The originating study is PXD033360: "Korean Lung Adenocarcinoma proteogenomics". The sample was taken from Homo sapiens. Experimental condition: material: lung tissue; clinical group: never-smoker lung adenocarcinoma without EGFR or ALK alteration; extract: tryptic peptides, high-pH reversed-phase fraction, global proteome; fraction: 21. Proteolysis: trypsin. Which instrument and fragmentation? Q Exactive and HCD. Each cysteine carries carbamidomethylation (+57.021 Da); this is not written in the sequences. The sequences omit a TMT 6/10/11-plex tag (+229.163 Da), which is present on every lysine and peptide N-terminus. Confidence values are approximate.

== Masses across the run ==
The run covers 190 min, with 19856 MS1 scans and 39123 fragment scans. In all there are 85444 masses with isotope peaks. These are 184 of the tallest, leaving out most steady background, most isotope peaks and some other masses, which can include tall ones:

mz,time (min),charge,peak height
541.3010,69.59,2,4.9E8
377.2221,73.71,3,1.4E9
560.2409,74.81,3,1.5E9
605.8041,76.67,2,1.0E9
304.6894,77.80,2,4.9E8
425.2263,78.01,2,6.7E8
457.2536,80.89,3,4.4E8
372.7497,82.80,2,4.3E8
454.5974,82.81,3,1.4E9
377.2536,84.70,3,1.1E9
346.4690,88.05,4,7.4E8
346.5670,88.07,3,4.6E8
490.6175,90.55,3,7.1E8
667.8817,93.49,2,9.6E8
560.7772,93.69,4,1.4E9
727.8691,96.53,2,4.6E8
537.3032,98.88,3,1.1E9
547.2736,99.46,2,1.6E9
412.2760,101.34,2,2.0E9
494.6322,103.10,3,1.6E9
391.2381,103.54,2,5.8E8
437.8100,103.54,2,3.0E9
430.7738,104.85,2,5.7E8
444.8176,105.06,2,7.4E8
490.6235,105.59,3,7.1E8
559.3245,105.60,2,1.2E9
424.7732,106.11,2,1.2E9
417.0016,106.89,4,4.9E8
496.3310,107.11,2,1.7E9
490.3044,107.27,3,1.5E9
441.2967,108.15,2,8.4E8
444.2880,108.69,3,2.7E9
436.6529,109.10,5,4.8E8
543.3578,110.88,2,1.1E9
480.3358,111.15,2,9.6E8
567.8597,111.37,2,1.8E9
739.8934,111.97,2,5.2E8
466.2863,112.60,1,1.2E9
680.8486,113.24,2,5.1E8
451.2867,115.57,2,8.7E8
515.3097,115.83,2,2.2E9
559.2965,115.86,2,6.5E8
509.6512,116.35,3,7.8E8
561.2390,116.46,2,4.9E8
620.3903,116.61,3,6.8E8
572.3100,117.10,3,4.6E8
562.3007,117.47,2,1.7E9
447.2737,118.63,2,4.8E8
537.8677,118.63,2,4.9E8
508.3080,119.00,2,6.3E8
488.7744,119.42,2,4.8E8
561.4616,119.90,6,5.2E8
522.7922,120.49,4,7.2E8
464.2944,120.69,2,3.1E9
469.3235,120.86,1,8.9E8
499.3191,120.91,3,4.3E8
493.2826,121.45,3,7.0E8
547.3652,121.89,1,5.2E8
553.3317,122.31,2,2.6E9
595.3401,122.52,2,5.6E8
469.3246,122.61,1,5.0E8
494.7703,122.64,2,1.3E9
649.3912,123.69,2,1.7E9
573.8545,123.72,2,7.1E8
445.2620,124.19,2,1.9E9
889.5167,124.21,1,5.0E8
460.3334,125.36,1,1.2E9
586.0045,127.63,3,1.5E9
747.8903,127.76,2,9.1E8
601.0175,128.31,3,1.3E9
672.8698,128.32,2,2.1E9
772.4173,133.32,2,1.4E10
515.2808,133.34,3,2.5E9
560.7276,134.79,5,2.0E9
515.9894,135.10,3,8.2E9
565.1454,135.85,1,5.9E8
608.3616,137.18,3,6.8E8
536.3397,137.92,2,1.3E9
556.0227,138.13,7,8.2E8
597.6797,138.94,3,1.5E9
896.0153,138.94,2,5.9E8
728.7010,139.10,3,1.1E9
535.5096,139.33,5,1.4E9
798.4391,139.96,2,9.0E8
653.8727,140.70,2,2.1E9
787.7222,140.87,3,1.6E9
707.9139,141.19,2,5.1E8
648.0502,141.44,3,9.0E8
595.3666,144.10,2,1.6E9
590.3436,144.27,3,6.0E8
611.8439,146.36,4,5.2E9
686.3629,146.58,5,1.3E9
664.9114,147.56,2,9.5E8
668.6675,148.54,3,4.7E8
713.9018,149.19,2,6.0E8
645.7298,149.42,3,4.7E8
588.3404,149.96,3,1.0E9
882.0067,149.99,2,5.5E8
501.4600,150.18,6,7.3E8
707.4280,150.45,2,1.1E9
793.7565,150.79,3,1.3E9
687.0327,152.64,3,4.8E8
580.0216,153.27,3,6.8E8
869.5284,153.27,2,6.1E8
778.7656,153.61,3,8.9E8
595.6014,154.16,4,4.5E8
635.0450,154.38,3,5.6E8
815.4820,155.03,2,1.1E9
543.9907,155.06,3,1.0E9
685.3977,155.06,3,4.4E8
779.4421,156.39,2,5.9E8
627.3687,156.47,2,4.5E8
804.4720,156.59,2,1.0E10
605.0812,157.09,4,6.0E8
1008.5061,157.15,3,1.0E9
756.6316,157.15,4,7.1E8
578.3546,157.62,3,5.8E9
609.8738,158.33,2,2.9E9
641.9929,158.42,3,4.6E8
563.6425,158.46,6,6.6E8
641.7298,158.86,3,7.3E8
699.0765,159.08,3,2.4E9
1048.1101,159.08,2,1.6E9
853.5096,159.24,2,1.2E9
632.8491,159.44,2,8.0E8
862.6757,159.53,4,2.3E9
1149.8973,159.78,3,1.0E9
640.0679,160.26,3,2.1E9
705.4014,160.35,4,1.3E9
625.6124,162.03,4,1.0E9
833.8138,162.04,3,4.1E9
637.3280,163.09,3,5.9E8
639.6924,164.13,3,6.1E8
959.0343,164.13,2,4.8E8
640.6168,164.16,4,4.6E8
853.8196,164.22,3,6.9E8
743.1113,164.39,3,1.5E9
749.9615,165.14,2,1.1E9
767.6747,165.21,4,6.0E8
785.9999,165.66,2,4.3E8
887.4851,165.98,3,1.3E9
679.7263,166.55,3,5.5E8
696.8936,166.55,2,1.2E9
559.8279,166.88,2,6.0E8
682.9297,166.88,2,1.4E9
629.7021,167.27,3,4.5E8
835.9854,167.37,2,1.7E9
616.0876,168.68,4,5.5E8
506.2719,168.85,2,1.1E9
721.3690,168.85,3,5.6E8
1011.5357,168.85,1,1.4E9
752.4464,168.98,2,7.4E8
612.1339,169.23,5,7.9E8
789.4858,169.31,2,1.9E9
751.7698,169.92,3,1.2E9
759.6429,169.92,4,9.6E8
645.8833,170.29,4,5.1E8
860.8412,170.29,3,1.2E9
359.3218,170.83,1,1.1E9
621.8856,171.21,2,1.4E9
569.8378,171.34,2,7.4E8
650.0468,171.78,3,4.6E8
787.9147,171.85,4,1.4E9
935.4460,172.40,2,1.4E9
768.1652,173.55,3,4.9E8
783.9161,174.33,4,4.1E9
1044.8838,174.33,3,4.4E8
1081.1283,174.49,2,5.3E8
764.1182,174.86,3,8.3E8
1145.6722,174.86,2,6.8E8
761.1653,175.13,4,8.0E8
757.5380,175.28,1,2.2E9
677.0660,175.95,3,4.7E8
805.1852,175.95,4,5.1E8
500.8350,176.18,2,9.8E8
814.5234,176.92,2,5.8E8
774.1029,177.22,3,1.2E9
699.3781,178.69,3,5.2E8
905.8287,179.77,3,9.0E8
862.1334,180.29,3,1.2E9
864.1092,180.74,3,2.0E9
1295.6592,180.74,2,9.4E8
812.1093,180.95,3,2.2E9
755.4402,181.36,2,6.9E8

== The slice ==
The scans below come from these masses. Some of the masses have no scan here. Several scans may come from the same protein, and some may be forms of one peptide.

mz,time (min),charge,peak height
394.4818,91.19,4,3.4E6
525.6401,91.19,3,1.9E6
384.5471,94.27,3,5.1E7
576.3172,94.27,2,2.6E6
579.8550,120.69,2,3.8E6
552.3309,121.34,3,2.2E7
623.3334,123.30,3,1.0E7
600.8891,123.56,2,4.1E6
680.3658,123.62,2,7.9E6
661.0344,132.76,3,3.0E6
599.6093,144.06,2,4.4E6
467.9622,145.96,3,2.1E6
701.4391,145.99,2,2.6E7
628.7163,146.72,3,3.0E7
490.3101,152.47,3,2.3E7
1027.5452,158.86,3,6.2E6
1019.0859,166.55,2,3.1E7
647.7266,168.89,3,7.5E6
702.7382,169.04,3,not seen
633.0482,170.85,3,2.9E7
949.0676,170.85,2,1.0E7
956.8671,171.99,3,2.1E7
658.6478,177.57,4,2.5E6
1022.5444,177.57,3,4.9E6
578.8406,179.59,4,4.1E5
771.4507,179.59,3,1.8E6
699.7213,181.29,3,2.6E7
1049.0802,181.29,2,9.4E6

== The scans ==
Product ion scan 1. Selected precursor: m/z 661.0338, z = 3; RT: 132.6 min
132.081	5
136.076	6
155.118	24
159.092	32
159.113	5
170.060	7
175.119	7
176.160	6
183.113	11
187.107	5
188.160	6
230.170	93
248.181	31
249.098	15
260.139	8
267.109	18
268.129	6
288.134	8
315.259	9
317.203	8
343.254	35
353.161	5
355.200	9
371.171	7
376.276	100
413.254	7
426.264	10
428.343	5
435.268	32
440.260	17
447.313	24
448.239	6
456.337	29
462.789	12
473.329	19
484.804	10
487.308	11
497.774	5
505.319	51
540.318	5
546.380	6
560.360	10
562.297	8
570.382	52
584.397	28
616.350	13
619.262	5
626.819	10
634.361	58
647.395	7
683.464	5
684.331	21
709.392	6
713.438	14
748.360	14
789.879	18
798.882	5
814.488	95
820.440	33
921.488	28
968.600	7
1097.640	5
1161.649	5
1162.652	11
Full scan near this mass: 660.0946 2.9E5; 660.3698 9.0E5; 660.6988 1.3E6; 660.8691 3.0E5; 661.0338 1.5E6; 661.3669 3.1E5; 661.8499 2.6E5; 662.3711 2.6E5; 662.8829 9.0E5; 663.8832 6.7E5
Fragment annotation: Imm-W at 159.092, cleaved tag at 230.170, a1 at 315.259, b1 at 343.254, y1 at 376.276, a2 at 428.343, b2 at 456.337, y2-H2O at 487.308, y2 at 505.319, b3 at 584.397, y3-H2O at 616.350, y3 at 634.361, b4 at 713.438, y4 at 820.440, y5 at 921.488, b8-CH4SO at 1097.640, b8 at 1161.649
Peptide matches:
1) LIQEM[+15.9949]TVTWEEK: 90%
From: Kinesin-like protein KIF13B (KIF13B, Q9NQT8)

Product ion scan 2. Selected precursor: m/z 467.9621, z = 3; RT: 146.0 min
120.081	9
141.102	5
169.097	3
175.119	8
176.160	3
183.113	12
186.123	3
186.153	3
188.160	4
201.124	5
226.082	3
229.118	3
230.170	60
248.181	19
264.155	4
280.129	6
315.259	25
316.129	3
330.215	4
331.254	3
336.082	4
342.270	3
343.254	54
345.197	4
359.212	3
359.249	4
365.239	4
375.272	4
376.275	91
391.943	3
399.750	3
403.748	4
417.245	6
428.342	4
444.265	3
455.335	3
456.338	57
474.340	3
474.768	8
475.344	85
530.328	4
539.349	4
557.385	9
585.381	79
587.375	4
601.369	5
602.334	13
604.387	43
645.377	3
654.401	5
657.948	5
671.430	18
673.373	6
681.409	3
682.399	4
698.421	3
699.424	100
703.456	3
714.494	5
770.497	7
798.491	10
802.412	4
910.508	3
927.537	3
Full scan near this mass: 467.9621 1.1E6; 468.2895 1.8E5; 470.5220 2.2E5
Fragment annotation: internal-VE-CO at 201.124, internal-VE at 229.118, cleaved tag at 230.170, a1 at 315.259, b1 at 343.254, y1-NH3 at 359.249, y1 at 376.275, a2 at 428.342, b2 at 456.338, y2 at 475.344, a3 at 557.385, b3 at 585.381, y3 at 604.387, a4 at 671.430, b4-H2O at 681.409, b4-NH3 at 682.399, b4 at 699.424, y4 at 703.456, a5 at 770.497, b5 at 798.491, b6-NH3 at 910.508, b6 at 927.537
Peptide matches:
1) ILENVEVK: 99%
From: Peptidyl-prolyl cis-trans isomerase D (PPID, Q08752)
Looks chimeric with: DVTGAEALLER, charge 3, m/z 468.26; its peaks: y1 at 175.119, y3 at 417.245, b2 at 444.265, y4 at 530.328, y5 at 601.369, b4 at 602.334, b5 at 673.373, b6 at 802.412

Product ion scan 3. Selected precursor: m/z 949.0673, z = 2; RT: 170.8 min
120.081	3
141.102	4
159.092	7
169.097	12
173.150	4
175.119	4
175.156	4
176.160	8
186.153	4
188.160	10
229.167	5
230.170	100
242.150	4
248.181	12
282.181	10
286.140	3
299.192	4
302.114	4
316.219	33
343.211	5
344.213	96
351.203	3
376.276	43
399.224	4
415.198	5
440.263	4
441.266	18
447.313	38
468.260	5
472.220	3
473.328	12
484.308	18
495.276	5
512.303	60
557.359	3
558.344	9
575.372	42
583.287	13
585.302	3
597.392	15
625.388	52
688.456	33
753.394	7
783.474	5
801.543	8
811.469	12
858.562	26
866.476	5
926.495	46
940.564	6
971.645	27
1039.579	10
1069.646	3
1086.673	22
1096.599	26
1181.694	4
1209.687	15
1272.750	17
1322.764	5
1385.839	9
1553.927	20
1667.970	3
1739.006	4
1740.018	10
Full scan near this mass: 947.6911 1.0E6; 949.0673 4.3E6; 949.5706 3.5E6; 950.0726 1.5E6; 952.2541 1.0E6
Fragment annotation: internal-PA-CO at 141.102, Imm-W at 159.092, internal-PA at 169.097, cleaved tag at 230.170, internal-IQ at 242.150, internal-PAL at 282.181, internal-DLG at 286.140, internal-WD at 302.114, a1 at 316.219, b1 at 344.213, y1 at 376.276, internal-DLGI at 399.224, internal-LWD at 415.198, b2 at 441.266, y2 at 447.313, internal-PALW at 468.260, internal-WDLG at 472.220, a3 at 484.308, b3-NH3 at 495.276, b3 at 512.303, y3-H2O at 557.359, y3-NH3 at 558.344, y3 at 575.372, internal-PALWD at 583.287, a4 at 597.392, b4 at 625.388, y4 at 688.456, a5 at 783.474, y5 at 801.543, b5 at 811.469, y6 at 858.562, b6 at 926.495, prec-NH3++ at 940.564, y7 at 971.645, b7 at 1039.579, y8-NH3 at 1069.646, y8 at 1086.673, b8 at 1096.599, a9 at 1181.694, b9 at 1209.687, y9 at 1272.750, b10 at 1322.764, y10 at 1385.839, y12 at 1553.927
Peptide matches:
1) NPALWDLGIIQAK: 99%
From: Kinesin-like protein KIF13B (KIF13B, Q9NQT8)

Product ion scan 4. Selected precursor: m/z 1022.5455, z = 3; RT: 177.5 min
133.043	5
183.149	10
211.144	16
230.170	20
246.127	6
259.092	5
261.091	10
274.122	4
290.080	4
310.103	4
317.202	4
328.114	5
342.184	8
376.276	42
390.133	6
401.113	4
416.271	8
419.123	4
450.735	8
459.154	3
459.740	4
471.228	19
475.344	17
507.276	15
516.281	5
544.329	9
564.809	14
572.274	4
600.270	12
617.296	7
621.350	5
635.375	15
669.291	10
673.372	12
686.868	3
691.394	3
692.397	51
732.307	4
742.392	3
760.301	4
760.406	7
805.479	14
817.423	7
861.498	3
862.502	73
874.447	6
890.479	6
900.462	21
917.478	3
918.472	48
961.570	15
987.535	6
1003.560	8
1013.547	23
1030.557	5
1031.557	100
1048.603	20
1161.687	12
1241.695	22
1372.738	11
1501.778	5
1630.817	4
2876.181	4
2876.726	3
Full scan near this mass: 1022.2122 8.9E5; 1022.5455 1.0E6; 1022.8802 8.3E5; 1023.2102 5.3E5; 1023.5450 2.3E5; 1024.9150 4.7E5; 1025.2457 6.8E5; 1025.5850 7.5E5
Fragment annotation: Imm-C(cam) at 133.043, internal-LP-CO at 183.149, internal-LP at 211.144, cleaved tag at 230.170, internal-CI-CO at 246.127, internal-EE at 259.092, internal-ME at 261.091, internal-CI at 274.122, internal-EC at 290.080, b1 at 317.202, internal-PLM at 342.184, y1 at 376.276, internal-MEE at 390.133, internal-EEC-H2O at 401.113, b2 at 416.271, internal-EEC at 419.123, internal-PLME at 471.228, y2 at 475.344, b3 at 544.329, internal-PLMEE at 600.270, y3 at 635.375, b4 at 673.372, y4 at 692.397, b5-H2O at 742.392, internal-PLMEEC at 760.301, b5 at 760.406, y5 at 805.479, b6 at 817.423, y6 at 862.502, a7 at 890.479, b7-H2O at 900.462, b7 at 918.472, y7 at 961.570, a8 at 1003.560, b8-H2O at 1013.547, b8 at 1031.557, y8 at 1048.603, y9 at 1161.687, b10 at 1241.695, b11 at 1372.738, b12 at 1501.778, b13 at 1630.817
Peptide matches:
1) SVQESGTLPLMEECILSVGIGCVK selected as M+1: 99%
From: Kinesin-like protein KIF13B (KIF13B, Q9NQT8)

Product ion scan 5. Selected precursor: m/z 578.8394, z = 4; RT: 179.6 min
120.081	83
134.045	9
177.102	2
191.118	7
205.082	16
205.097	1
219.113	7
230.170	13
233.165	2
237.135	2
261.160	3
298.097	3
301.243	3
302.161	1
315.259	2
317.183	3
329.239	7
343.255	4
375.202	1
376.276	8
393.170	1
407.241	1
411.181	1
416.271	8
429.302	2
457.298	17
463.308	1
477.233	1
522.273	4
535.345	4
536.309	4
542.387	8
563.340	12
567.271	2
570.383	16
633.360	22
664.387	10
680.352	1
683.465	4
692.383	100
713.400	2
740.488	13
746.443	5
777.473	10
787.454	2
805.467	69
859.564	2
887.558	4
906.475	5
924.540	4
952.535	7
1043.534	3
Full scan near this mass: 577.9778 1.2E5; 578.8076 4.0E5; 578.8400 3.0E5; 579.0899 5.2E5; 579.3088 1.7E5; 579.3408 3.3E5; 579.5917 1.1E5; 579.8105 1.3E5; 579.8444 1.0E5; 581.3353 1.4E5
Fragment annotation: Imm-F at 120.081, internal-GF-CO at 177.102, internal-GF at 205.097, cleaved tag at 230.170, internal-FL-CO at 233.165, internal-VH at 237.135, internal-FL at 261.160, internal-HC at 298.097, a1 at 315.259, y3++ at 317.183, b1 at 343.255, internal-GFLG at 375.202, y1 at 376.276, internal-GLVH at 407.241, internal-HCL at 411.181, a2 at 429.302, b2 at 457.298, y6++ at 522.273, y2 at 536.309, a3 at 542.387, b3 at 570.383, y3 at 633.360, b4 at 683.465, y10++ at 713.400, b5 at 740.488, y4 at 746.443, a6 at 859.564, b6 at 887.558, y5 at 906.475, y6 at 1043.534
Peptide matches:
1) INLLGFLGLVHCLPCK: 99%
From: Follistatin-related protein 3 (FSTL3, O95633)

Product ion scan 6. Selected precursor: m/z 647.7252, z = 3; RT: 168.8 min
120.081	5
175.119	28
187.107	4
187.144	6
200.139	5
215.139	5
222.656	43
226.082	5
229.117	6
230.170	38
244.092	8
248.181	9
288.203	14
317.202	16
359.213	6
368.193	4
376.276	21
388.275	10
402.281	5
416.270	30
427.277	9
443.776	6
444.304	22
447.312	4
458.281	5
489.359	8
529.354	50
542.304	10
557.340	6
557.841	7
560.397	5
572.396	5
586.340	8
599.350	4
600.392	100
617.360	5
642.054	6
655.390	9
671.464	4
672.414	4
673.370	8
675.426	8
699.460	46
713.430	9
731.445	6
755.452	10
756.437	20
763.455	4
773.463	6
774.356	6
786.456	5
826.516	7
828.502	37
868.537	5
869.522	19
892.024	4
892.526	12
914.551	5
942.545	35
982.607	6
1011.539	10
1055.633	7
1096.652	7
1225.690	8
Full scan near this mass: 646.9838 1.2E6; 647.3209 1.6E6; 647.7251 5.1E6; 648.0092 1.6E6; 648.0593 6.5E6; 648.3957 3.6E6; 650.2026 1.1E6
Fragment annotation: y1 at 175.119, internal-LT-CO at 187.144, internal-LT at 215.139, y3++ at 222.656, internal-EN-H2O at 226.082, internal-VE at 229.117, cleaved tag at 230.170, internal-EN at 244.092, y2 at 288.203, b1 at 317.202, a2 at 388.275, b2 at 416.270, y3-NH3 at 427.277, y7++ at 443.776, y3 at 444.304, b3 at 529.354, y4-NH3 at 542.304, y9++ at 557.340, y9++ isotope at 557.841, a4 at 572.396, b4 at 600.392, prec-NH3+++ at 642.054, y5-NH3 at 655.390, a5 at 671.464, y5 at 672.414, b5 at 699.460, y6-H2O at 755.452, y6-NH3 at 756.437, y13++ at 763.455, y6 at 773.463, b6 at 828.502, y7-H2O at 868.537, y7-NH3 at 869.522, a7 at 914.551, b7 at 942.545, y8-NH3 at 982.607, b8 at 1055.633, y9-NH3 at 1096.652, y10-NH3 at 1225.690
Peptide matches:
1) SVLAVENLLTLDRLR: 99%
From: Kinesin-like protein KIF13B (KIF13B, Q9NQT8)

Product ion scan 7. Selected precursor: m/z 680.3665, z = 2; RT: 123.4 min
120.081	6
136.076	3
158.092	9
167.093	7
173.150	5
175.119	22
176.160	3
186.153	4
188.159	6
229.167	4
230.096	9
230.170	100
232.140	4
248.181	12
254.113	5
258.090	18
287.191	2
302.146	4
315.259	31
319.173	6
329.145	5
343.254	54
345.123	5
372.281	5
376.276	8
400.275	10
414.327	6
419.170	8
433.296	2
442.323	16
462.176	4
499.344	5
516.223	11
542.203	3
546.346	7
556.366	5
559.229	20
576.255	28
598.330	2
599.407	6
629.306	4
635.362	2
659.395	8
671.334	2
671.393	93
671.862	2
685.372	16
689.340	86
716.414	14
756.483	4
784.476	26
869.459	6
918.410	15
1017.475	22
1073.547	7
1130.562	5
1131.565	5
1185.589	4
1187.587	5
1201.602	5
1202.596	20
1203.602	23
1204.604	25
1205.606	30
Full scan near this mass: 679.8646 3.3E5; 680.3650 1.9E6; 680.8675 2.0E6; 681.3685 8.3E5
Fragment annotation: y1-NH3 at 158.092, y1 at 175.119, internal-PC-CO at 230.096, cleaved tag at 230.170, y2 at 232.140, internal-PC at 258.090, y3-NH3 at 302.146, a1 at 315.259, y3 at 319.173, internal-VGGD at 329.145, b1 at 343.254, internal-PCS at 345.123, a2 at 414.327, b2 at 442.323, y4-NH3 at 462.176, b3 at 499.344, b4 at 556.366, y5-NH3 at 559.229, y5 at 576.255, y6-H2O at 671.334, b5 at 671.393, y6 at 689.340, a6 at 756.483, b6 at 784.476, y9 at 918.410, y10 at 1017.475
Peptide matches:
1) LVGGDIPCSGR: 99%
From: Scavenger receptor cysteine-rich type 1 protein M130 (CD163, Q86VB7)

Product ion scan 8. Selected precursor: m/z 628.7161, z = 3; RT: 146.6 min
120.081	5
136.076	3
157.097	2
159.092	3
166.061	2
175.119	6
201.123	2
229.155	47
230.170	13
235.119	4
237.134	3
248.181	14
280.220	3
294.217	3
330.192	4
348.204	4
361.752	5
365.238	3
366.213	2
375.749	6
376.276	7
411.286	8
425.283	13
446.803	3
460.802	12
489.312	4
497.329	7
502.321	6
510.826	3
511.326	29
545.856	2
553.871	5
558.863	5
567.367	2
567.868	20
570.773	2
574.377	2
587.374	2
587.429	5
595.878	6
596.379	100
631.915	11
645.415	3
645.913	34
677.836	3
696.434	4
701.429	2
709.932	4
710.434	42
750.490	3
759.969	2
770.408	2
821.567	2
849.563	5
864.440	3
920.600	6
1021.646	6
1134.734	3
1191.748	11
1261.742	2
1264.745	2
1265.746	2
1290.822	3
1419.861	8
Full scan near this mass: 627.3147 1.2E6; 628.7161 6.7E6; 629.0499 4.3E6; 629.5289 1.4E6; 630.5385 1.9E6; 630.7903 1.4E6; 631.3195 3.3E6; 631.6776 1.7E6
Fragment annotation: Imm-Y at 136.076, internal-GV at 157.097, y2 at 229.155, cleaved tag at 230.170, internal-HP at 235.119, internal-VH at 237.134, b1++ at 294.217, y3-H2O at 348.204, y3 at 366.213, b2++ at 375.749, b3++ at 425.283, b4++ at 460.802, b5-H2O++ at 502.321, b5++ at 511.326, b6-H2O++ at 558.863, b6++ at 567.868, b7-H2O++ at 587.374, b1 at 587.429, b7++ at 596.379, b8++ at 645.913, b9-H2O++ at 701.429, b9++ at 710.434, b2 at 750.490, b10++ at 759.969, a3 at 821.567, b3 at 849.563, b4 at 920.600, b5 at 1021.646, b6 at 1134.734, b7 at 1191.748, b8 at 1290.822, b9 at 1419.861
Peptide matches:
1) KYVATLGVEVHPL: 99%
From: GTP-binding nuclear protein Ran (RAN, P62826)

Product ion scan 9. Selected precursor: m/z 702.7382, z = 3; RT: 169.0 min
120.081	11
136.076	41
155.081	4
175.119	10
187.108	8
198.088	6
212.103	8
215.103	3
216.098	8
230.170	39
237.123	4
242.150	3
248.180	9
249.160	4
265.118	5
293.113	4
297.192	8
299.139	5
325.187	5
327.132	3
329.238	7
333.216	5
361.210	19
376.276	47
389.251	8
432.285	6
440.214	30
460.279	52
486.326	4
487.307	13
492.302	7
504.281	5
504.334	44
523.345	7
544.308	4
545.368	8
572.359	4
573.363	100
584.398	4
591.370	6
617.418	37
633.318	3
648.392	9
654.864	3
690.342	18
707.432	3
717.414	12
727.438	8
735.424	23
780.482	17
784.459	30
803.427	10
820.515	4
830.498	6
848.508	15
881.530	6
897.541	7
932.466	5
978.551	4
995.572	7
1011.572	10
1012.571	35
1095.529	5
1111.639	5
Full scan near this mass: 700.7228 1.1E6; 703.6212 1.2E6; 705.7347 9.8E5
Fragment annotation: Imm-Y at 136.076, internal-PG at 155.081, internal-DV-CO at 187.108, internal-NT-H2O at 198.088, internal-PGG at 212.103, internal-DV at 215.103, internal-NT at 216.098, cleaved tag at 230.170, internal-TY-CO at 237.123, internal-LQ at 242.150, internal-TY at 265.118, internal-IPGG at 325.187, a1 at 333.216, b1 at 361.210, y1 at 376.276, a2 at 432.285, internal-PGGID at 440.214, b2 at 460.279, y2-H2O at 486.326, y2-NH3 at 487.307, y2 at 504.334, a3 at 545.368, b3 at 573.363, y3 at 617.418, b5 at 727.438, y4 at 780.482, b6 at 784.459, y5 at 881.530, b7 at 897.541, y6-NH3 at 978.551, y6 at 995.572, b8 at 1012.571, b9 at 1111.639
Peptide matches:
1) MVIPGGIDVNTYLQK: 99%
From: Dihydropyrimidinase-related protein 1 (CRMP1, Q14194)

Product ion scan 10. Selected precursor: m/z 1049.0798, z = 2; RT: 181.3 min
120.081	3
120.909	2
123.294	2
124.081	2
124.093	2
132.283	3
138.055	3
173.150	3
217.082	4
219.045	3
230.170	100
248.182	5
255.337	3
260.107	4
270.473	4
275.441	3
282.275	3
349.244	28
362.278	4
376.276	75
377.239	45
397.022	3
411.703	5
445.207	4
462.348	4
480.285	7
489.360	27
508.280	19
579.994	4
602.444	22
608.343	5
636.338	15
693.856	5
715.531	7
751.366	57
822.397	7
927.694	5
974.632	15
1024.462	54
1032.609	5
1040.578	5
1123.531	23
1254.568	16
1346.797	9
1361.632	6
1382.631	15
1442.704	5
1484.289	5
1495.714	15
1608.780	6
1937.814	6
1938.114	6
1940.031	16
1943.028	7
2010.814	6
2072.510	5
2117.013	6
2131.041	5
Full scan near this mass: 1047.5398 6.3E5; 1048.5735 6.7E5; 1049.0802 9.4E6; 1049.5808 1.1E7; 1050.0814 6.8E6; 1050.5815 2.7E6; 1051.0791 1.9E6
Fragment annotation: Imm-F at 120.081, cleaved tag at 230.170, internal-MQ at 260.107, a1 at 349.244, y1 at 376.276, b1 at 377.239, a2 at 480.285, y2 at 489.360, b2 at 508.280, y3 at 602.444, a3 at 608.343, b3 at 636.338, y4 at 715.531, b4 at 751.366, b5 at 822.397, y6 at 974.632, b7 at 1024.462, b8 at 1123.531, b9 at 1254.568, y10 at 1346.797, b10 at 1382.631, b11 at 1495.714
Peptide matches:
1) FMQDASDVMQLLLK: 99%
From: Importin-5 (IPO5, O00410)

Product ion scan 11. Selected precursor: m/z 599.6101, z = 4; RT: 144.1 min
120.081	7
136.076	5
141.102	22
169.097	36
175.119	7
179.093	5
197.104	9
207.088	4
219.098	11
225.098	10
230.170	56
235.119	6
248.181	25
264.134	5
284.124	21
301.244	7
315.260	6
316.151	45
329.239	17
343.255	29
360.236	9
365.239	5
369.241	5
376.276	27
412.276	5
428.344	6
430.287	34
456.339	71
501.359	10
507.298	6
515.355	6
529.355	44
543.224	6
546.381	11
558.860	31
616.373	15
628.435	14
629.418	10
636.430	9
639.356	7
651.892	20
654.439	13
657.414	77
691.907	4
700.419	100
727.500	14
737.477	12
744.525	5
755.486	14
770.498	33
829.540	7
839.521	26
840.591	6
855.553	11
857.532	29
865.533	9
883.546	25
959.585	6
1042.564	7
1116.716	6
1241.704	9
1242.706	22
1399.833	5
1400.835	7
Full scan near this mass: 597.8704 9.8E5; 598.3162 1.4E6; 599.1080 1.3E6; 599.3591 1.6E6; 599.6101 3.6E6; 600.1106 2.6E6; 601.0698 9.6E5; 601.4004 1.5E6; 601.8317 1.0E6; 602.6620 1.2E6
Fragment annotation: internal-PA-CO at 141.102, internal-PA at 169.097, internal-SH-CO at 197.104, internal-SH-H2O at 207.088, internal-SH at 225.098, cleaved tag at 230.170, internal-HP at 235.119, internal-PAD at 284.124, a1 at 301.244, b1 at 329.239, y1 at 376.276, b2-H2O at 412.276, b2 at 430.287, a3 at 501.359, y2-NH3 at 515.355, b3 at 529.355, internal-PADMQ at 543.224, y7++ at 558.860, y8++ at 616.373, y3-NH3 at 628.435, a4 at 629.418, b10++ at 639.356, y9++ at 651.892, b4 at 657.414, y10-NH3++ at 691.907, y10++ at 700.419, y4-NH3 at 727.500, y4 at 744.525, b5 at 770.498, a6 at 829.540, b6-H2O at 839.521, y5-NH3 at 840.591, b6 at 857.532, y7 at 1116.716, y10 at 1399.833, y10 isotope at 1400.835
Peptide matches:
1) VTVQLSHPADMQLVLRK selected as M+2: 99%
From: Kinesin-like protein KIF13B (KIF13B, Q9NQT8)

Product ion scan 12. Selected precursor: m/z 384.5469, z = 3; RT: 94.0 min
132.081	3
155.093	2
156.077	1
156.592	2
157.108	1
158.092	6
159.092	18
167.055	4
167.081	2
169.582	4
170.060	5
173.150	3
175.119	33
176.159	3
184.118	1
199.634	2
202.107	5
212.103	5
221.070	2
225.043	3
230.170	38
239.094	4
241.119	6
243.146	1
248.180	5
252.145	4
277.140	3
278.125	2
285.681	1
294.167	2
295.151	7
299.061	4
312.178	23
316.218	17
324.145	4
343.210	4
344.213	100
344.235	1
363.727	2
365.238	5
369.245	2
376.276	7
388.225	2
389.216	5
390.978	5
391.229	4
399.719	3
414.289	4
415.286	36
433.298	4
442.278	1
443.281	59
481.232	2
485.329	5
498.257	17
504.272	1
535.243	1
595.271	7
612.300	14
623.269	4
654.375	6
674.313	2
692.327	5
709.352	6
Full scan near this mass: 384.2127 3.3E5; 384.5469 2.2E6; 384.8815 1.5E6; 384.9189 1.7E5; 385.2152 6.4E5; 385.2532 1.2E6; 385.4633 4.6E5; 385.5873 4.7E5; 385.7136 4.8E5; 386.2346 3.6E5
Fragment annotation: y2++ at 156.592, y1-H2O at 157.108, y1-NH3 at 158.092, Imm-W at 159.092, y1 at 175.119, internal-PN at 212.103, cleaved tag at 230.170, y3-NH3++ at 241.119, y2-H2O at 294.167, y2-NH3 at 295.151, y2 at 312.178, a1 at 316.218, internal-WH at 324.145, b1 at 344.213, a2 at 415.286, b2 at 443.281, y3-NH3 at 481.232, y3 at 498.257, internal-PNWH at 535.243, y4-NH3 at 595.271, y4 at 612.300, b4 at 654.375, y5-NH3 at 692.327, y5 at 709.352
Peptide matches:
1) NVPNWHR: 99%
From: GTP-binding nuclear protein Ran (RAN, P62826)

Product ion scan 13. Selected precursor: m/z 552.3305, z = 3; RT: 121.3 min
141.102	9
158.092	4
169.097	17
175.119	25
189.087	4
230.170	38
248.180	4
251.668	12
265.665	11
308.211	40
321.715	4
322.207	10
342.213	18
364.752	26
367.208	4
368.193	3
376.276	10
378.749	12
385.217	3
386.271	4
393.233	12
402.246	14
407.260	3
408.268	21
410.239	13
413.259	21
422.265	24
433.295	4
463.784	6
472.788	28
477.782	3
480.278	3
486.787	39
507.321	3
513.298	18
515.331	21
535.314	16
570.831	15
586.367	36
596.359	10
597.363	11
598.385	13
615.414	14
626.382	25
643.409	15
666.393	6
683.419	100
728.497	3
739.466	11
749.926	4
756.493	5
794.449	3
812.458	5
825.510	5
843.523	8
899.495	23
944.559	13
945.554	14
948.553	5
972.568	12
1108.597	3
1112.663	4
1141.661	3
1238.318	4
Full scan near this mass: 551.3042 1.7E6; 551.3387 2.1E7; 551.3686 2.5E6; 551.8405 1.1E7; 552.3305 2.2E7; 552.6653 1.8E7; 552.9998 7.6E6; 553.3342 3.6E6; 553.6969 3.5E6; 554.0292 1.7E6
Fragment annotation: internal-PA-CO at 141.102, y1-NH3 at 158.092, internal-PA at 169.097, y1 at 175.119, cleaved tag at 230.170, b3++ at 265.665, b4++ at 322.207, y6++ at 342.213, b5++ at 378.749, y3-NH3 at 385.217, b1 at 386.271, y3 at 402.246, internal-PAIQ at 410.239, b6-H2O++ at 413.259, b6++ at 422.265, b7-H2O++ at 477.782, b7++ at 486.787, b3-NH3 at 513.298, y4 at 515.331, b8++ at 535.314, b9++ at 570.831, y5 at 586.367, a4 at 615.414, b4-NH3 at 626.382, b4 at 643.409, y6-NH3 at 666.393, y6 at 683.419, a5 at 728.497, b5-NH3 at 739.466, b5 at 756.493, y7-H2O at 794.449, y7 at 812.458, b6-H2O at 825.510, b6 at 843.523, y8 at 899.495, b7 at 972.568
Peptide matches:
1) RGSLLSEPAIQVR: 99%
From: Kinesin-like protein KIF13B (KIF13B, Q9NQT8)

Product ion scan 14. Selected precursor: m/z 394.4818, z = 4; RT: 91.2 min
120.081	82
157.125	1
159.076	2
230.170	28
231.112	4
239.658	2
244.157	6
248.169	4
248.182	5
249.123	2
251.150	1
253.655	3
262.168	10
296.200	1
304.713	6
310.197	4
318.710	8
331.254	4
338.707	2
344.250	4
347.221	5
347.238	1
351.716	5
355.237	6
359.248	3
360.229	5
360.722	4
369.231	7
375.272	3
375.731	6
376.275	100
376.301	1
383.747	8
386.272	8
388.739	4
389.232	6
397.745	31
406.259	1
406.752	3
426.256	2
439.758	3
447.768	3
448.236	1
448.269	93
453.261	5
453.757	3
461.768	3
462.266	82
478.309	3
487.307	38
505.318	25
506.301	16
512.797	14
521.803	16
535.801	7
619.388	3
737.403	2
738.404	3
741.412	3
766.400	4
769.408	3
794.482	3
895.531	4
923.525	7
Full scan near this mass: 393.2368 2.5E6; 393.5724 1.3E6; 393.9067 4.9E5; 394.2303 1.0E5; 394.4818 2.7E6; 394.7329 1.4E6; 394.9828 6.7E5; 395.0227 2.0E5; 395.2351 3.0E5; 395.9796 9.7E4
Fragment annotation: Imm-F at 120.081, internal-TG at 159.076, cleaved tag at 230.170, y2-H2O++ at 244.157, internal-HL at 251.150, b2-NH3++ at 253.655, b2++ at 262.168, b3-NH3++ at 310.197, b3++ at 318.710, y1-NH3 at 359.248, b4-H2O++ at 360.229, b4-NH3++ at 360.722, b4++ at 369.231, y1 at 376.275, b1 at 386.272, b5-H2O++ at 388.739, b5-NH3++ at 389.232, b5++ at 397.745, b6-H2O++ at 453.261, b6-NH3++ at 453.757, b6++ at 462.266, y2-H2O at 487.307, y2 at 505.318, b2-NH3 at 506.301, b7++ at 535.801, b3-NH3 at 619.388, b5 at 794.482, a6 at 895.531, b6 at 923.525
Peptide matches:
1) RHLTGEFEK: 99%
From: GTP-binding nuclear protein Ran (RAN, P62826)

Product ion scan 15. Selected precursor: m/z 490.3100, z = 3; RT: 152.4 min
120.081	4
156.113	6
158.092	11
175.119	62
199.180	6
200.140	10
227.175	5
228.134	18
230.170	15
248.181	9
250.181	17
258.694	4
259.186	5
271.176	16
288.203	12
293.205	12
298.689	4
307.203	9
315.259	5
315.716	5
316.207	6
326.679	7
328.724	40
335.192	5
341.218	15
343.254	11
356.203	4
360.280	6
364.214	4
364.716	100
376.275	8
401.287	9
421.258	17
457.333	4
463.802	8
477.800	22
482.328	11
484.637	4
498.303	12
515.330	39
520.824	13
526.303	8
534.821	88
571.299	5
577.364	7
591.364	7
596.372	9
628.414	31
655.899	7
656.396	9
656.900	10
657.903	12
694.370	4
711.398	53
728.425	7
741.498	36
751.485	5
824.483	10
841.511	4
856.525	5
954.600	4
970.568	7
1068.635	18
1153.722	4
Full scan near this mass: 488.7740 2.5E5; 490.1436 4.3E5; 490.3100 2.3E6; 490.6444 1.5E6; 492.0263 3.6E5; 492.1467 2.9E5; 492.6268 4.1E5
Fragment annotation: y1-NH3 at 158.092, y1 at 175.119, internal-LL-CO at 199.180, internal-LN-CO at 200.140, internal-LL at 227.175, internal-LN at 228.134, cleaved tag at 230.170, b2++ at 250.181, y2-NH3 at 271.176, y2 at 288.203, b3-NH3++ at 298.689, b3++ at 307.203, a1 at 315.259, internal-LLN at 341.218, b1 at 343.254, b4-NH3++ at 356.203, b4++ at 364.716, y3 at 401.287, b5++ at 421.258, b6++ at 477.800, b2-NH3 at 482.328, prec-NH3+++ at 484.637, y4-NH3 at 498.303, y4 at 515.330, b7-NH3++ at 526.303, b7++ at 534.821, b8++ at 591.364, b3-NH3 at 596.372, y5 at 628.414, b4-NH3 at 711.398, b4 at 728.425, y6 at 741.498, b5-NH3 at 824.483, b5 at 841.511, y7 at 856.525, b6 at 954.600, y8 at 970.568, b7 at 1068.635
Peptide matches:
1) LRNDLLNIIR: 99%
From: Telomeric repeat-binding factor 2 (TERF2, Q15554)

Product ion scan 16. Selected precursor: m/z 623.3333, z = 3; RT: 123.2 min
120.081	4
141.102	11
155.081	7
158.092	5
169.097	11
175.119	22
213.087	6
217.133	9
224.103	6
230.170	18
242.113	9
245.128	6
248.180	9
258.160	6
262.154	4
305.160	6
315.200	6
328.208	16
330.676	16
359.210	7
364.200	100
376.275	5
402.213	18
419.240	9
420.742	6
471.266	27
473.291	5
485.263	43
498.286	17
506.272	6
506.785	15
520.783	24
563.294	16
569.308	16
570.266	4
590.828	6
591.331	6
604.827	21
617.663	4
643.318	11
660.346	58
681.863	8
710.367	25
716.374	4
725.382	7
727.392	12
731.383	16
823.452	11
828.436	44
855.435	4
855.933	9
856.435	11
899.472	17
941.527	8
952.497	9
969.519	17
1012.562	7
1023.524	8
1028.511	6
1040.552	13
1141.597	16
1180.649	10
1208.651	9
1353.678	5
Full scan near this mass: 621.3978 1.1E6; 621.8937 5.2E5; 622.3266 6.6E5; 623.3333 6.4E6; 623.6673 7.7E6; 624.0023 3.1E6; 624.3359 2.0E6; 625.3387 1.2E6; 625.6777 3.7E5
Fragment annotation: Imm-F at 120.081, internal-AP-CO at 141.102, internal-PG at 155.081, y1-NH3 at 158.092, internal-AP at 169.097, y1 at 175.119, internal-PD at 213.087, internal-PGS-H2O at 224.103, cleaved tag at 230.170, internal-PGS at 242.113, y4-NH3++ at 245.128, b2++ at 258.160, y2-NH3 at 305.160, y6++ at 330.676, b1 at 359.210, b4++ at 364.200, y3-NH3 at 402.213, y3 at 419.240, b5++ at 420.742, b6++ at 485.263, b2-NH3 at 498.286, y4 at 506.272, b7++ at 520.783, y5 at 563.294, b8++ at 569.308, b9++ at 604.827, prec-NH3+++ at 617.663, y6-NH3 at 643.318, y6 at 660.346, b11++ at 681.863, b4-NH3 at 710.367, b12-H2O++ at 716.374, b12++ at 725.382, b4 at 727.392, y7 at 731.383, b5-NH3 at 823.452, y8 at 828.436, y9 at 899.472, a6 at 941.527, b6-NH3 at 952.497, b6 at 969.519, a7 at 1012.562, b7-NH3 at 1023.524, y10 at 1028.511, b7 at 1040.552, y11 at 1141.597, a9 at 1180.649, b9 at 1208.651, y13 at 1353.678
Peptide matches:
1) ERPDLEAPAPGSPFR: 99%
From: Kinesin-like protein KIF13B (KIF13B, Q9NQT8)

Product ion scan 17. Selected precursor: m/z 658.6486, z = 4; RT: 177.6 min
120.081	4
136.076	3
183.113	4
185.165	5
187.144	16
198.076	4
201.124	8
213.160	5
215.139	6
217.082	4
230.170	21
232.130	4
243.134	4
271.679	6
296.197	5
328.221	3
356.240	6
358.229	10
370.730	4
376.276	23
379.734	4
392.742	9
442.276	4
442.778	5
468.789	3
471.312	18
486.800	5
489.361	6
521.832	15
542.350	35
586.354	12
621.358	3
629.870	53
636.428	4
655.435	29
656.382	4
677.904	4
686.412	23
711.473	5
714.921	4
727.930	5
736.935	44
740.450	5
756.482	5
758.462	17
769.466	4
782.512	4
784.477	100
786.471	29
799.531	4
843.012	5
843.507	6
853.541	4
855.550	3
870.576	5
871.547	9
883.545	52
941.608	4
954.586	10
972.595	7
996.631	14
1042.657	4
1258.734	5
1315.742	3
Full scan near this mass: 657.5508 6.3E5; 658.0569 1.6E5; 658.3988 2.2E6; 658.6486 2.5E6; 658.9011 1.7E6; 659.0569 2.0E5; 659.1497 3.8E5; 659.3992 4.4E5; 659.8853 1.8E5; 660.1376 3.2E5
Fragment annotation: cleaved tag at 230.170, b1 at 358.229, y1 at 376.276, b2 at 471.312, b3 at 542.350, b4 at 655.435, a5 at 756.482, b5 at 784.477, y5-CH4SO at 799.531, a6 at 855.550, y6-CH4SO at 870.576, b6 at 883.545, y7-CH4SO at 941.608, b7 at 996.631, y8-CH4SO at 1042.657, y10-CH4SO at 1258.734
Peptide matches:
1) QLALEVIVTLSETAAAM[+15.9949]LRK: 90%
From: Importin-5 (IPO5, O00410)

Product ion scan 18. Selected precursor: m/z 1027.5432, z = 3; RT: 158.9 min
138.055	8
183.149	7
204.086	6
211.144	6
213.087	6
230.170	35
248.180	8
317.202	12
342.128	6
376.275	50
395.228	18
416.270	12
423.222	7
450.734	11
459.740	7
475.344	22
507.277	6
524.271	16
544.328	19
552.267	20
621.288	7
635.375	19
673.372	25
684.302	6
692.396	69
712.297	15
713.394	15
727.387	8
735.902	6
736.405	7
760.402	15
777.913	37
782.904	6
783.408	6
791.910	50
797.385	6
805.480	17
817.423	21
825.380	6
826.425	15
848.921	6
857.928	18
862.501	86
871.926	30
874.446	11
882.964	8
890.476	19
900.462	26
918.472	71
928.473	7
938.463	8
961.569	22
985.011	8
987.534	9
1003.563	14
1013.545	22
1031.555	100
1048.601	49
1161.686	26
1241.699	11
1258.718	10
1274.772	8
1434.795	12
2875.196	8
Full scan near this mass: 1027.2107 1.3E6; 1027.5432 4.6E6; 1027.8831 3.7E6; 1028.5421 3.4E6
Fragment annotation: internal-LP-CO at 183.149, internal-LP at 211.144, cleaved tag at 230.170, b1 at 317.202, y1 at 376.275, b2 at 416.270, y2 at 475.344, b3 at 544.328, y3 at 635.375, b4 at 673.372, y4 at 692.396, b5 at 760.402, y5 at 805.480, b6 at 817.423, y6 at 862.501, a7 at 890.476, b7-H2O at 900.462, b7 at 918.472, y7 at 961.569, a8 at 1003.563, b8-H2O at 1013.545, b8 at 1031.555, y8 at 1048.601, y9 at 1161.686, b10 at 1241.699, y10 at 1274.772, y11 at 1434.795
Peptide matches:
1) SVQESGTLPLM[+15.9949]EECILSVGIGCVK: 99%
From: Kinesin-like protein KIF13B (KIF13B, Q9NQT8)

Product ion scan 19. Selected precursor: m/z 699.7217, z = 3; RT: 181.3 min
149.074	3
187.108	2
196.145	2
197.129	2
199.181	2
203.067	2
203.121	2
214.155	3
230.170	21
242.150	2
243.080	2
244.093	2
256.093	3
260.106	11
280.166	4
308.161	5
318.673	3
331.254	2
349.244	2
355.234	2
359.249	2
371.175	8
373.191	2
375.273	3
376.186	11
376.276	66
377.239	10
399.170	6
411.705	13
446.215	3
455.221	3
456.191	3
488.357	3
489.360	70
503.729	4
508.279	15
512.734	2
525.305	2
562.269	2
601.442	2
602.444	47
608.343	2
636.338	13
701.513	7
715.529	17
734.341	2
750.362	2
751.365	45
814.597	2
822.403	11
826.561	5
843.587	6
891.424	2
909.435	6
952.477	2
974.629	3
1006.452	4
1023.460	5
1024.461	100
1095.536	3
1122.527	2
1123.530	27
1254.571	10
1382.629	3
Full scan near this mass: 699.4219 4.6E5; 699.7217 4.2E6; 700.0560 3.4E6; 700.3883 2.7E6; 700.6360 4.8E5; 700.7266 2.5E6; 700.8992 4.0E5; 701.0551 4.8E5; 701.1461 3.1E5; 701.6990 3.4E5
The same neutral mass as scan 10, in a different charge state and at about the same time. Shared peaks include that scan's b8, b9, b10, y1, y2, y3, y4 and y6.
Fragment annotation: internal-SD at 203.067, internal-QL-CO at 214.155, cleaved tag at 230.170, internal-QL at 242.150, internal-QD at 244.093, internal-MQ at 260.106, a1 at 349.244, internal-QLL at 355.234, y1-NH3 at 359.249, internal-MQL at 373.191, y1 at 376.276, b1 at 377.239, y2 at 489.360, b2 at 508.279, y3 at 602.444, a3 at 608.343, b3 at 636.338, y4 at 715.529, b4-NH3 at 734.341, b4 at 751.365, b5 at 822.403, y5-NH3 at 826.561, y5 at 843.587, b6-H2O at 891.424, b6 at 909.435, y6 at 974.629, b7-H2O at 1006.452, b7 at 1024.461, a8 at 1095.536, b8 at 1123.530, b9 at 1254.571, b10 at 1382.629
Peptide matches:
1) FMQDASDVMQLLLK: 99%
From: Importin-5 (IPO5, O00410)

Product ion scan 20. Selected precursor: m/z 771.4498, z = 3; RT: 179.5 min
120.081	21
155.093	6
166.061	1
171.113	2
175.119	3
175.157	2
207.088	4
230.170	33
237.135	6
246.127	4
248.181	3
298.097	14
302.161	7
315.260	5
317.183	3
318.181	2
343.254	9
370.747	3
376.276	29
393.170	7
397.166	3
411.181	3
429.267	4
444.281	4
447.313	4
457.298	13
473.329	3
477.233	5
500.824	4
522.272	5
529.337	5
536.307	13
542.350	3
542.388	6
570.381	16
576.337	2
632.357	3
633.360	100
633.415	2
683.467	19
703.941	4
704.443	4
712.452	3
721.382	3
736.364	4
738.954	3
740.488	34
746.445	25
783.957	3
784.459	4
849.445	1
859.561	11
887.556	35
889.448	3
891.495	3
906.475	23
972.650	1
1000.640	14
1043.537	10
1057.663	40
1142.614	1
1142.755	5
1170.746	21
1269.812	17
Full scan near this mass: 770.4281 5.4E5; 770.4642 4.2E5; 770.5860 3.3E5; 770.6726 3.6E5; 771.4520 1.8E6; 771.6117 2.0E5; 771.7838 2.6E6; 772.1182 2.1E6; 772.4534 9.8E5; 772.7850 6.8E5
The same neutral mass as scan 5, in a different charge state and at about the same time. The peaks in common include that scan's y1, y2, y3, y3++, y4, y5, y6 and y6++.
Fragment annotation: Imm-F at 120.081, internal-LG at 171.113, cleaved tag at 230.170, internal-VH at 237.135, internal-HC at 298.097, a1 at 315.260, y3++ at 317.183, internal-LGF at 318.181, b1 at 343.254, y1 at 376.276, internal-VHC at 397.166, internal-HCL at 411.181, b2 at 457.298, y6++ at 522.272, y2 at 536.307, a3 at 542.388, b3 at 570.381, y3 at 633.360, b4 at 683.467, b11++ at 703.941, b11++ isotope at 704.443, b5 at 740.488, y4 at 746.445, b12++ at 783.957, b12++ isotope at 784.459, a6 at 859.561, b6 at 887.556, y5-NH3 at 889.448, y5 at 906.475, a7 at 972.650, b7 at 1000.640, y6 at 1043.537, b8 at 1057.663, a9 at 1142.755, b9 at 1170.746, b10 at 1269.812
Peptide matches:
1) INLLGFLGLVHCLPCK: 99%
From: Follistatin-related protein 3 (FSTL3, O95633)

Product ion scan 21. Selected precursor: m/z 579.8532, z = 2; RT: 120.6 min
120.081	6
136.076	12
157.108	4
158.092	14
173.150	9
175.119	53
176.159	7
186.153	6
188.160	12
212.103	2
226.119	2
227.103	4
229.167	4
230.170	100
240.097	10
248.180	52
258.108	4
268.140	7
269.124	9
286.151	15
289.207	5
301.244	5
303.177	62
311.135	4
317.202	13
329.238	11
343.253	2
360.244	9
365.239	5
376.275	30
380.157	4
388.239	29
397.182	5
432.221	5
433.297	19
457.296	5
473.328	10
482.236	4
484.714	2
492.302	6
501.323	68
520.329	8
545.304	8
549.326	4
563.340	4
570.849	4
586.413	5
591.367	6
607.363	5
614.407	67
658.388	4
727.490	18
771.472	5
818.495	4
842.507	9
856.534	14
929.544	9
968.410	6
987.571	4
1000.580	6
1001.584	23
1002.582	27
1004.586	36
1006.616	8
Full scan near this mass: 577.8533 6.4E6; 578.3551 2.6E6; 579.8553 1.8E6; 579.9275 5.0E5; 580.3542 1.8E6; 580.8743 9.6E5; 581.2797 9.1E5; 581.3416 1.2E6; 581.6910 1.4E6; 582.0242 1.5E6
Fragment annotation: y1-H2O at 157.108, y1-NH3 at 158.092, y1 at 175.119, cleaved tag at 230.170, internal-EQ-H2O at 240.097, internal-EQ at 258.108, y2-NH3 at 286.151, a1 at 289.207, y2 at 303.177, b1 at 317.202, a2 at 360.244, b2 at 388.239, y3 at 432.221, a3 at 473.328, b3 at 501.323, y4 at 545.304, prec-H2O++ at 570.849, a4 at 586.413, b4 at 614.407, y5 at 658.388, b5 at 727.490, y6 at 771.472, y7 at 842.507, b6 at 856.534
Peptide matches:
1) SALIIEQR: 99%
From: Protein Shroom2 (SHROOM2, Q13796) (or a close relative)

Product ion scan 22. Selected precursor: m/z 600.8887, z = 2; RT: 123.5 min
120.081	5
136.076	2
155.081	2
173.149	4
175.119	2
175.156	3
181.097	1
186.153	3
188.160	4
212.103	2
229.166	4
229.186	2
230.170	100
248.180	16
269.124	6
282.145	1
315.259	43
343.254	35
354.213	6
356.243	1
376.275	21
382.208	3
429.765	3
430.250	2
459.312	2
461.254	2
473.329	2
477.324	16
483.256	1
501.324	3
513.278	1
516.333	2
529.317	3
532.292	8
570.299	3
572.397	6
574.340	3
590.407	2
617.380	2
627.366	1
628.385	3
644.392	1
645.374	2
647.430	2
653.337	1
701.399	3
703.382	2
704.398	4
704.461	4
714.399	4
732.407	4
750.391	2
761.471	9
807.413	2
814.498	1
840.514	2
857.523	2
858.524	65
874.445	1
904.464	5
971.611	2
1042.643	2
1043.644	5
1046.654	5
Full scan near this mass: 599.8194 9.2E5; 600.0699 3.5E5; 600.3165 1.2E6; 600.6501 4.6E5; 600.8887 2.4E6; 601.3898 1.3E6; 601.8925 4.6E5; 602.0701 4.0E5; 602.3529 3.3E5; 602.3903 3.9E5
Fragment annotation: internal-PG at 155.081, internal-PGG at 212.103, cleaved tag at 230.170, internal-PGGG at 269.124, a1 at 315.259, b1 at 343.254, y1 at 376.275, internal-PGGGI at 382.208, y7++ at 429.765, y2-H2O at 459.312, y2 at 477.324, internal-PGGGIT at 483.256, y3-H2O at 572.397, y3 at 590.407, y4 at 647.430, y6 at 761.471, y7-H2O at 840.514, y7 at 858.524
Peptide matches:
1) IPGGGITK: 99%
From: Proteasome assembly chaperone 2 (PSMG2, Q969U7)

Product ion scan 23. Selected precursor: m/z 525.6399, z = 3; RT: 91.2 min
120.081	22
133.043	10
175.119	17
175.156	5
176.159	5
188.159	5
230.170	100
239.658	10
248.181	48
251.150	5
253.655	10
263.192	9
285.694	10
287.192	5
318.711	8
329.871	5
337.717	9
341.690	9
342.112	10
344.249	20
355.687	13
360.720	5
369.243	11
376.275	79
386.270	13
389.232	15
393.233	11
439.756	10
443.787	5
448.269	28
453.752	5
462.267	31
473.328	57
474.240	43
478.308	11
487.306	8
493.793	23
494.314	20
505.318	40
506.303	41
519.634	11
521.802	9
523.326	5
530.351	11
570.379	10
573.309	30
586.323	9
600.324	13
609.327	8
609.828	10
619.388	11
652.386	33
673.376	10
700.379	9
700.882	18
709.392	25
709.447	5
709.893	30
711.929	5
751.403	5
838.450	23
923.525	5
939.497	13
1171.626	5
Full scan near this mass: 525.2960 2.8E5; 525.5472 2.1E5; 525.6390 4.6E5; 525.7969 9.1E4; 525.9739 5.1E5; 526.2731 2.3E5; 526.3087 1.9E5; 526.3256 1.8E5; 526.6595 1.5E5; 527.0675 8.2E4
Same neutral mass as scan 14, in a different charge state and at about the same time. The peaks in common include scan 14's b1, b3++, b6, b6++, y1 and y2.
Fragment annotation: Imm-F at 120.081, cleaved tag at 230.170, b2-NH3++ at 253.655, b3++ at 318.711, b4-NH3++ at 360.720, y1 at 376.275, b1 at 386.270, b5-NH3++ at 389.232, b6-NH3++ at 453.752, b6++ at 462.267, y2-H2O at 487.306, y2 at 505.318, b2-NH3 at 506.303, prec-H2O+++ at 519.634, b2 at 523.326, y8-H2O++ at 586.323, b8++ at 600.324, b3-NH3 at 619.388, y3 at 652.386, y5 at 838.450, b6 at 923.525, y6 at 939.497, y8-H2O at 1171.626
Peptide matches:
1) RHLTGEFEK: 99%
From: GTP-binding nuclear protein Ran (RAN, P62826)

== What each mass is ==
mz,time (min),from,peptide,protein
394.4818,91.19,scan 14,RHLTGEFEK,RAN
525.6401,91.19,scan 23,RHLTGEFEK,RAN
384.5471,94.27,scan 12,NVPNWHR,RAN
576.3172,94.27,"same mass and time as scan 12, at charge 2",NVPNWHR,RAN
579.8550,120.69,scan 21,SALIIEQR,SHROOM2 (or a close relative)
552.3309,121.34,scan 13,RGSLLSEPAIQVR,KIF13B
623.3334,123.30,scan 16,ERPDLEAPAPGSPFR,KIF13B
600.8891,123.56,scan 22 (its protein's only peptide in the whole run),IPGGGITK,PSMG2 (rests on one peptide)
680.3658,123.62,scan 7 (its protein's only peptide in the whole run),LVGGDIPCSGR,CD163 (rests on one peptide)
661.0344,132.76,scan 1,LIQEM[+15.9949]TVTWEEK,KIF13B
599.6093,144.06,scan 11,VTVQLSHPADMQLVLRK selected as M+2,KIF13B
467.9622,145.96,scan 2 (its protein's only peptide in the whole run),ILENVEVK,PPID (rests on one peptide)
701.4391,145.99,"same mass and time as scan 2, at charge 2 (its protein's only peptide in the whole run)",ILENVEVK,PPID (rests on one peptide)
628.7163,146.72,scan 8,KYVATLGVEVHPL,RAN
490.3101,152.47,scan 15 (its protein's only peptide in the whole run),LRNDLLNIIR,TERF2 (rests on one peptide)
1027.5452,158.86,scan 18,SVQESGTLPLM[+15.9949]EECILSVGIGCVK,KIF13B
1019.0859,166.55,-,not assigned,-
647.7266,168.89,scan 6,SVLAVENLLTLDRLR,KIF13B
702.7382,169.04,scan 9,MVIPGGIDVNTYLQK,CRMP1
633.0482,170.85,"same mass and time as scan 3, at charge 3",NPALWDLGIIQAK,KIF13B
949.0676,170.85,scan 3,NPALWDLGIIQAK,KIF13B
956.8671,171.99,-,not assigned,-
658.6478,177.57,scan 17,QLALEVIVTLSETAAAM[+15.9949]LRK,IPO5
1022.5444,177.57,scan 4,SVQESGTLPLMEECILSVGIGCVK selected as M+1,KIF13B
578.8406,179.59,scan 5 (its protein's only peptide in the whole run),INLLGFLGLVHCLPCK,FSTL3 (rests on one peptide)
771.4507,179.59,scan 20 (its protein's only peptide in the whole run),INLLGFLGLVHCLPCK,FSTL3 (rests on one peptide)
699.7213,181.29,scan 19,FMQDASDVMQLLLK,IPO5
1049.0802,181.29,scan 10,FMQDASDVMQLLLK,IPO5

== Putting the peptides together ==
- Scans 1, 3, 4, 6, 11, 13, 16 and 18: 7 peptides of Kinesin-like protein KIF13B (KIF13B, Q9NQT8). These scans cover residues 403-414, 730-742, 962-974, 1037-1060, 1253-1269, 1346-1360 and 1633-1647 of its 1826 residues.
- Scans 8, 12, 14 and 23: 3 peptides of GTP-binding nuclear protein Ran (RAN, P62826). These scans cover residues 29-50 and 100-106 of its 216 residues.
- Scans 10, 17 and 19: 2 peptides of Importin-5 (IPO5, O00410). These scans cover residues 277-296 and 573-586 of its 1097 residues.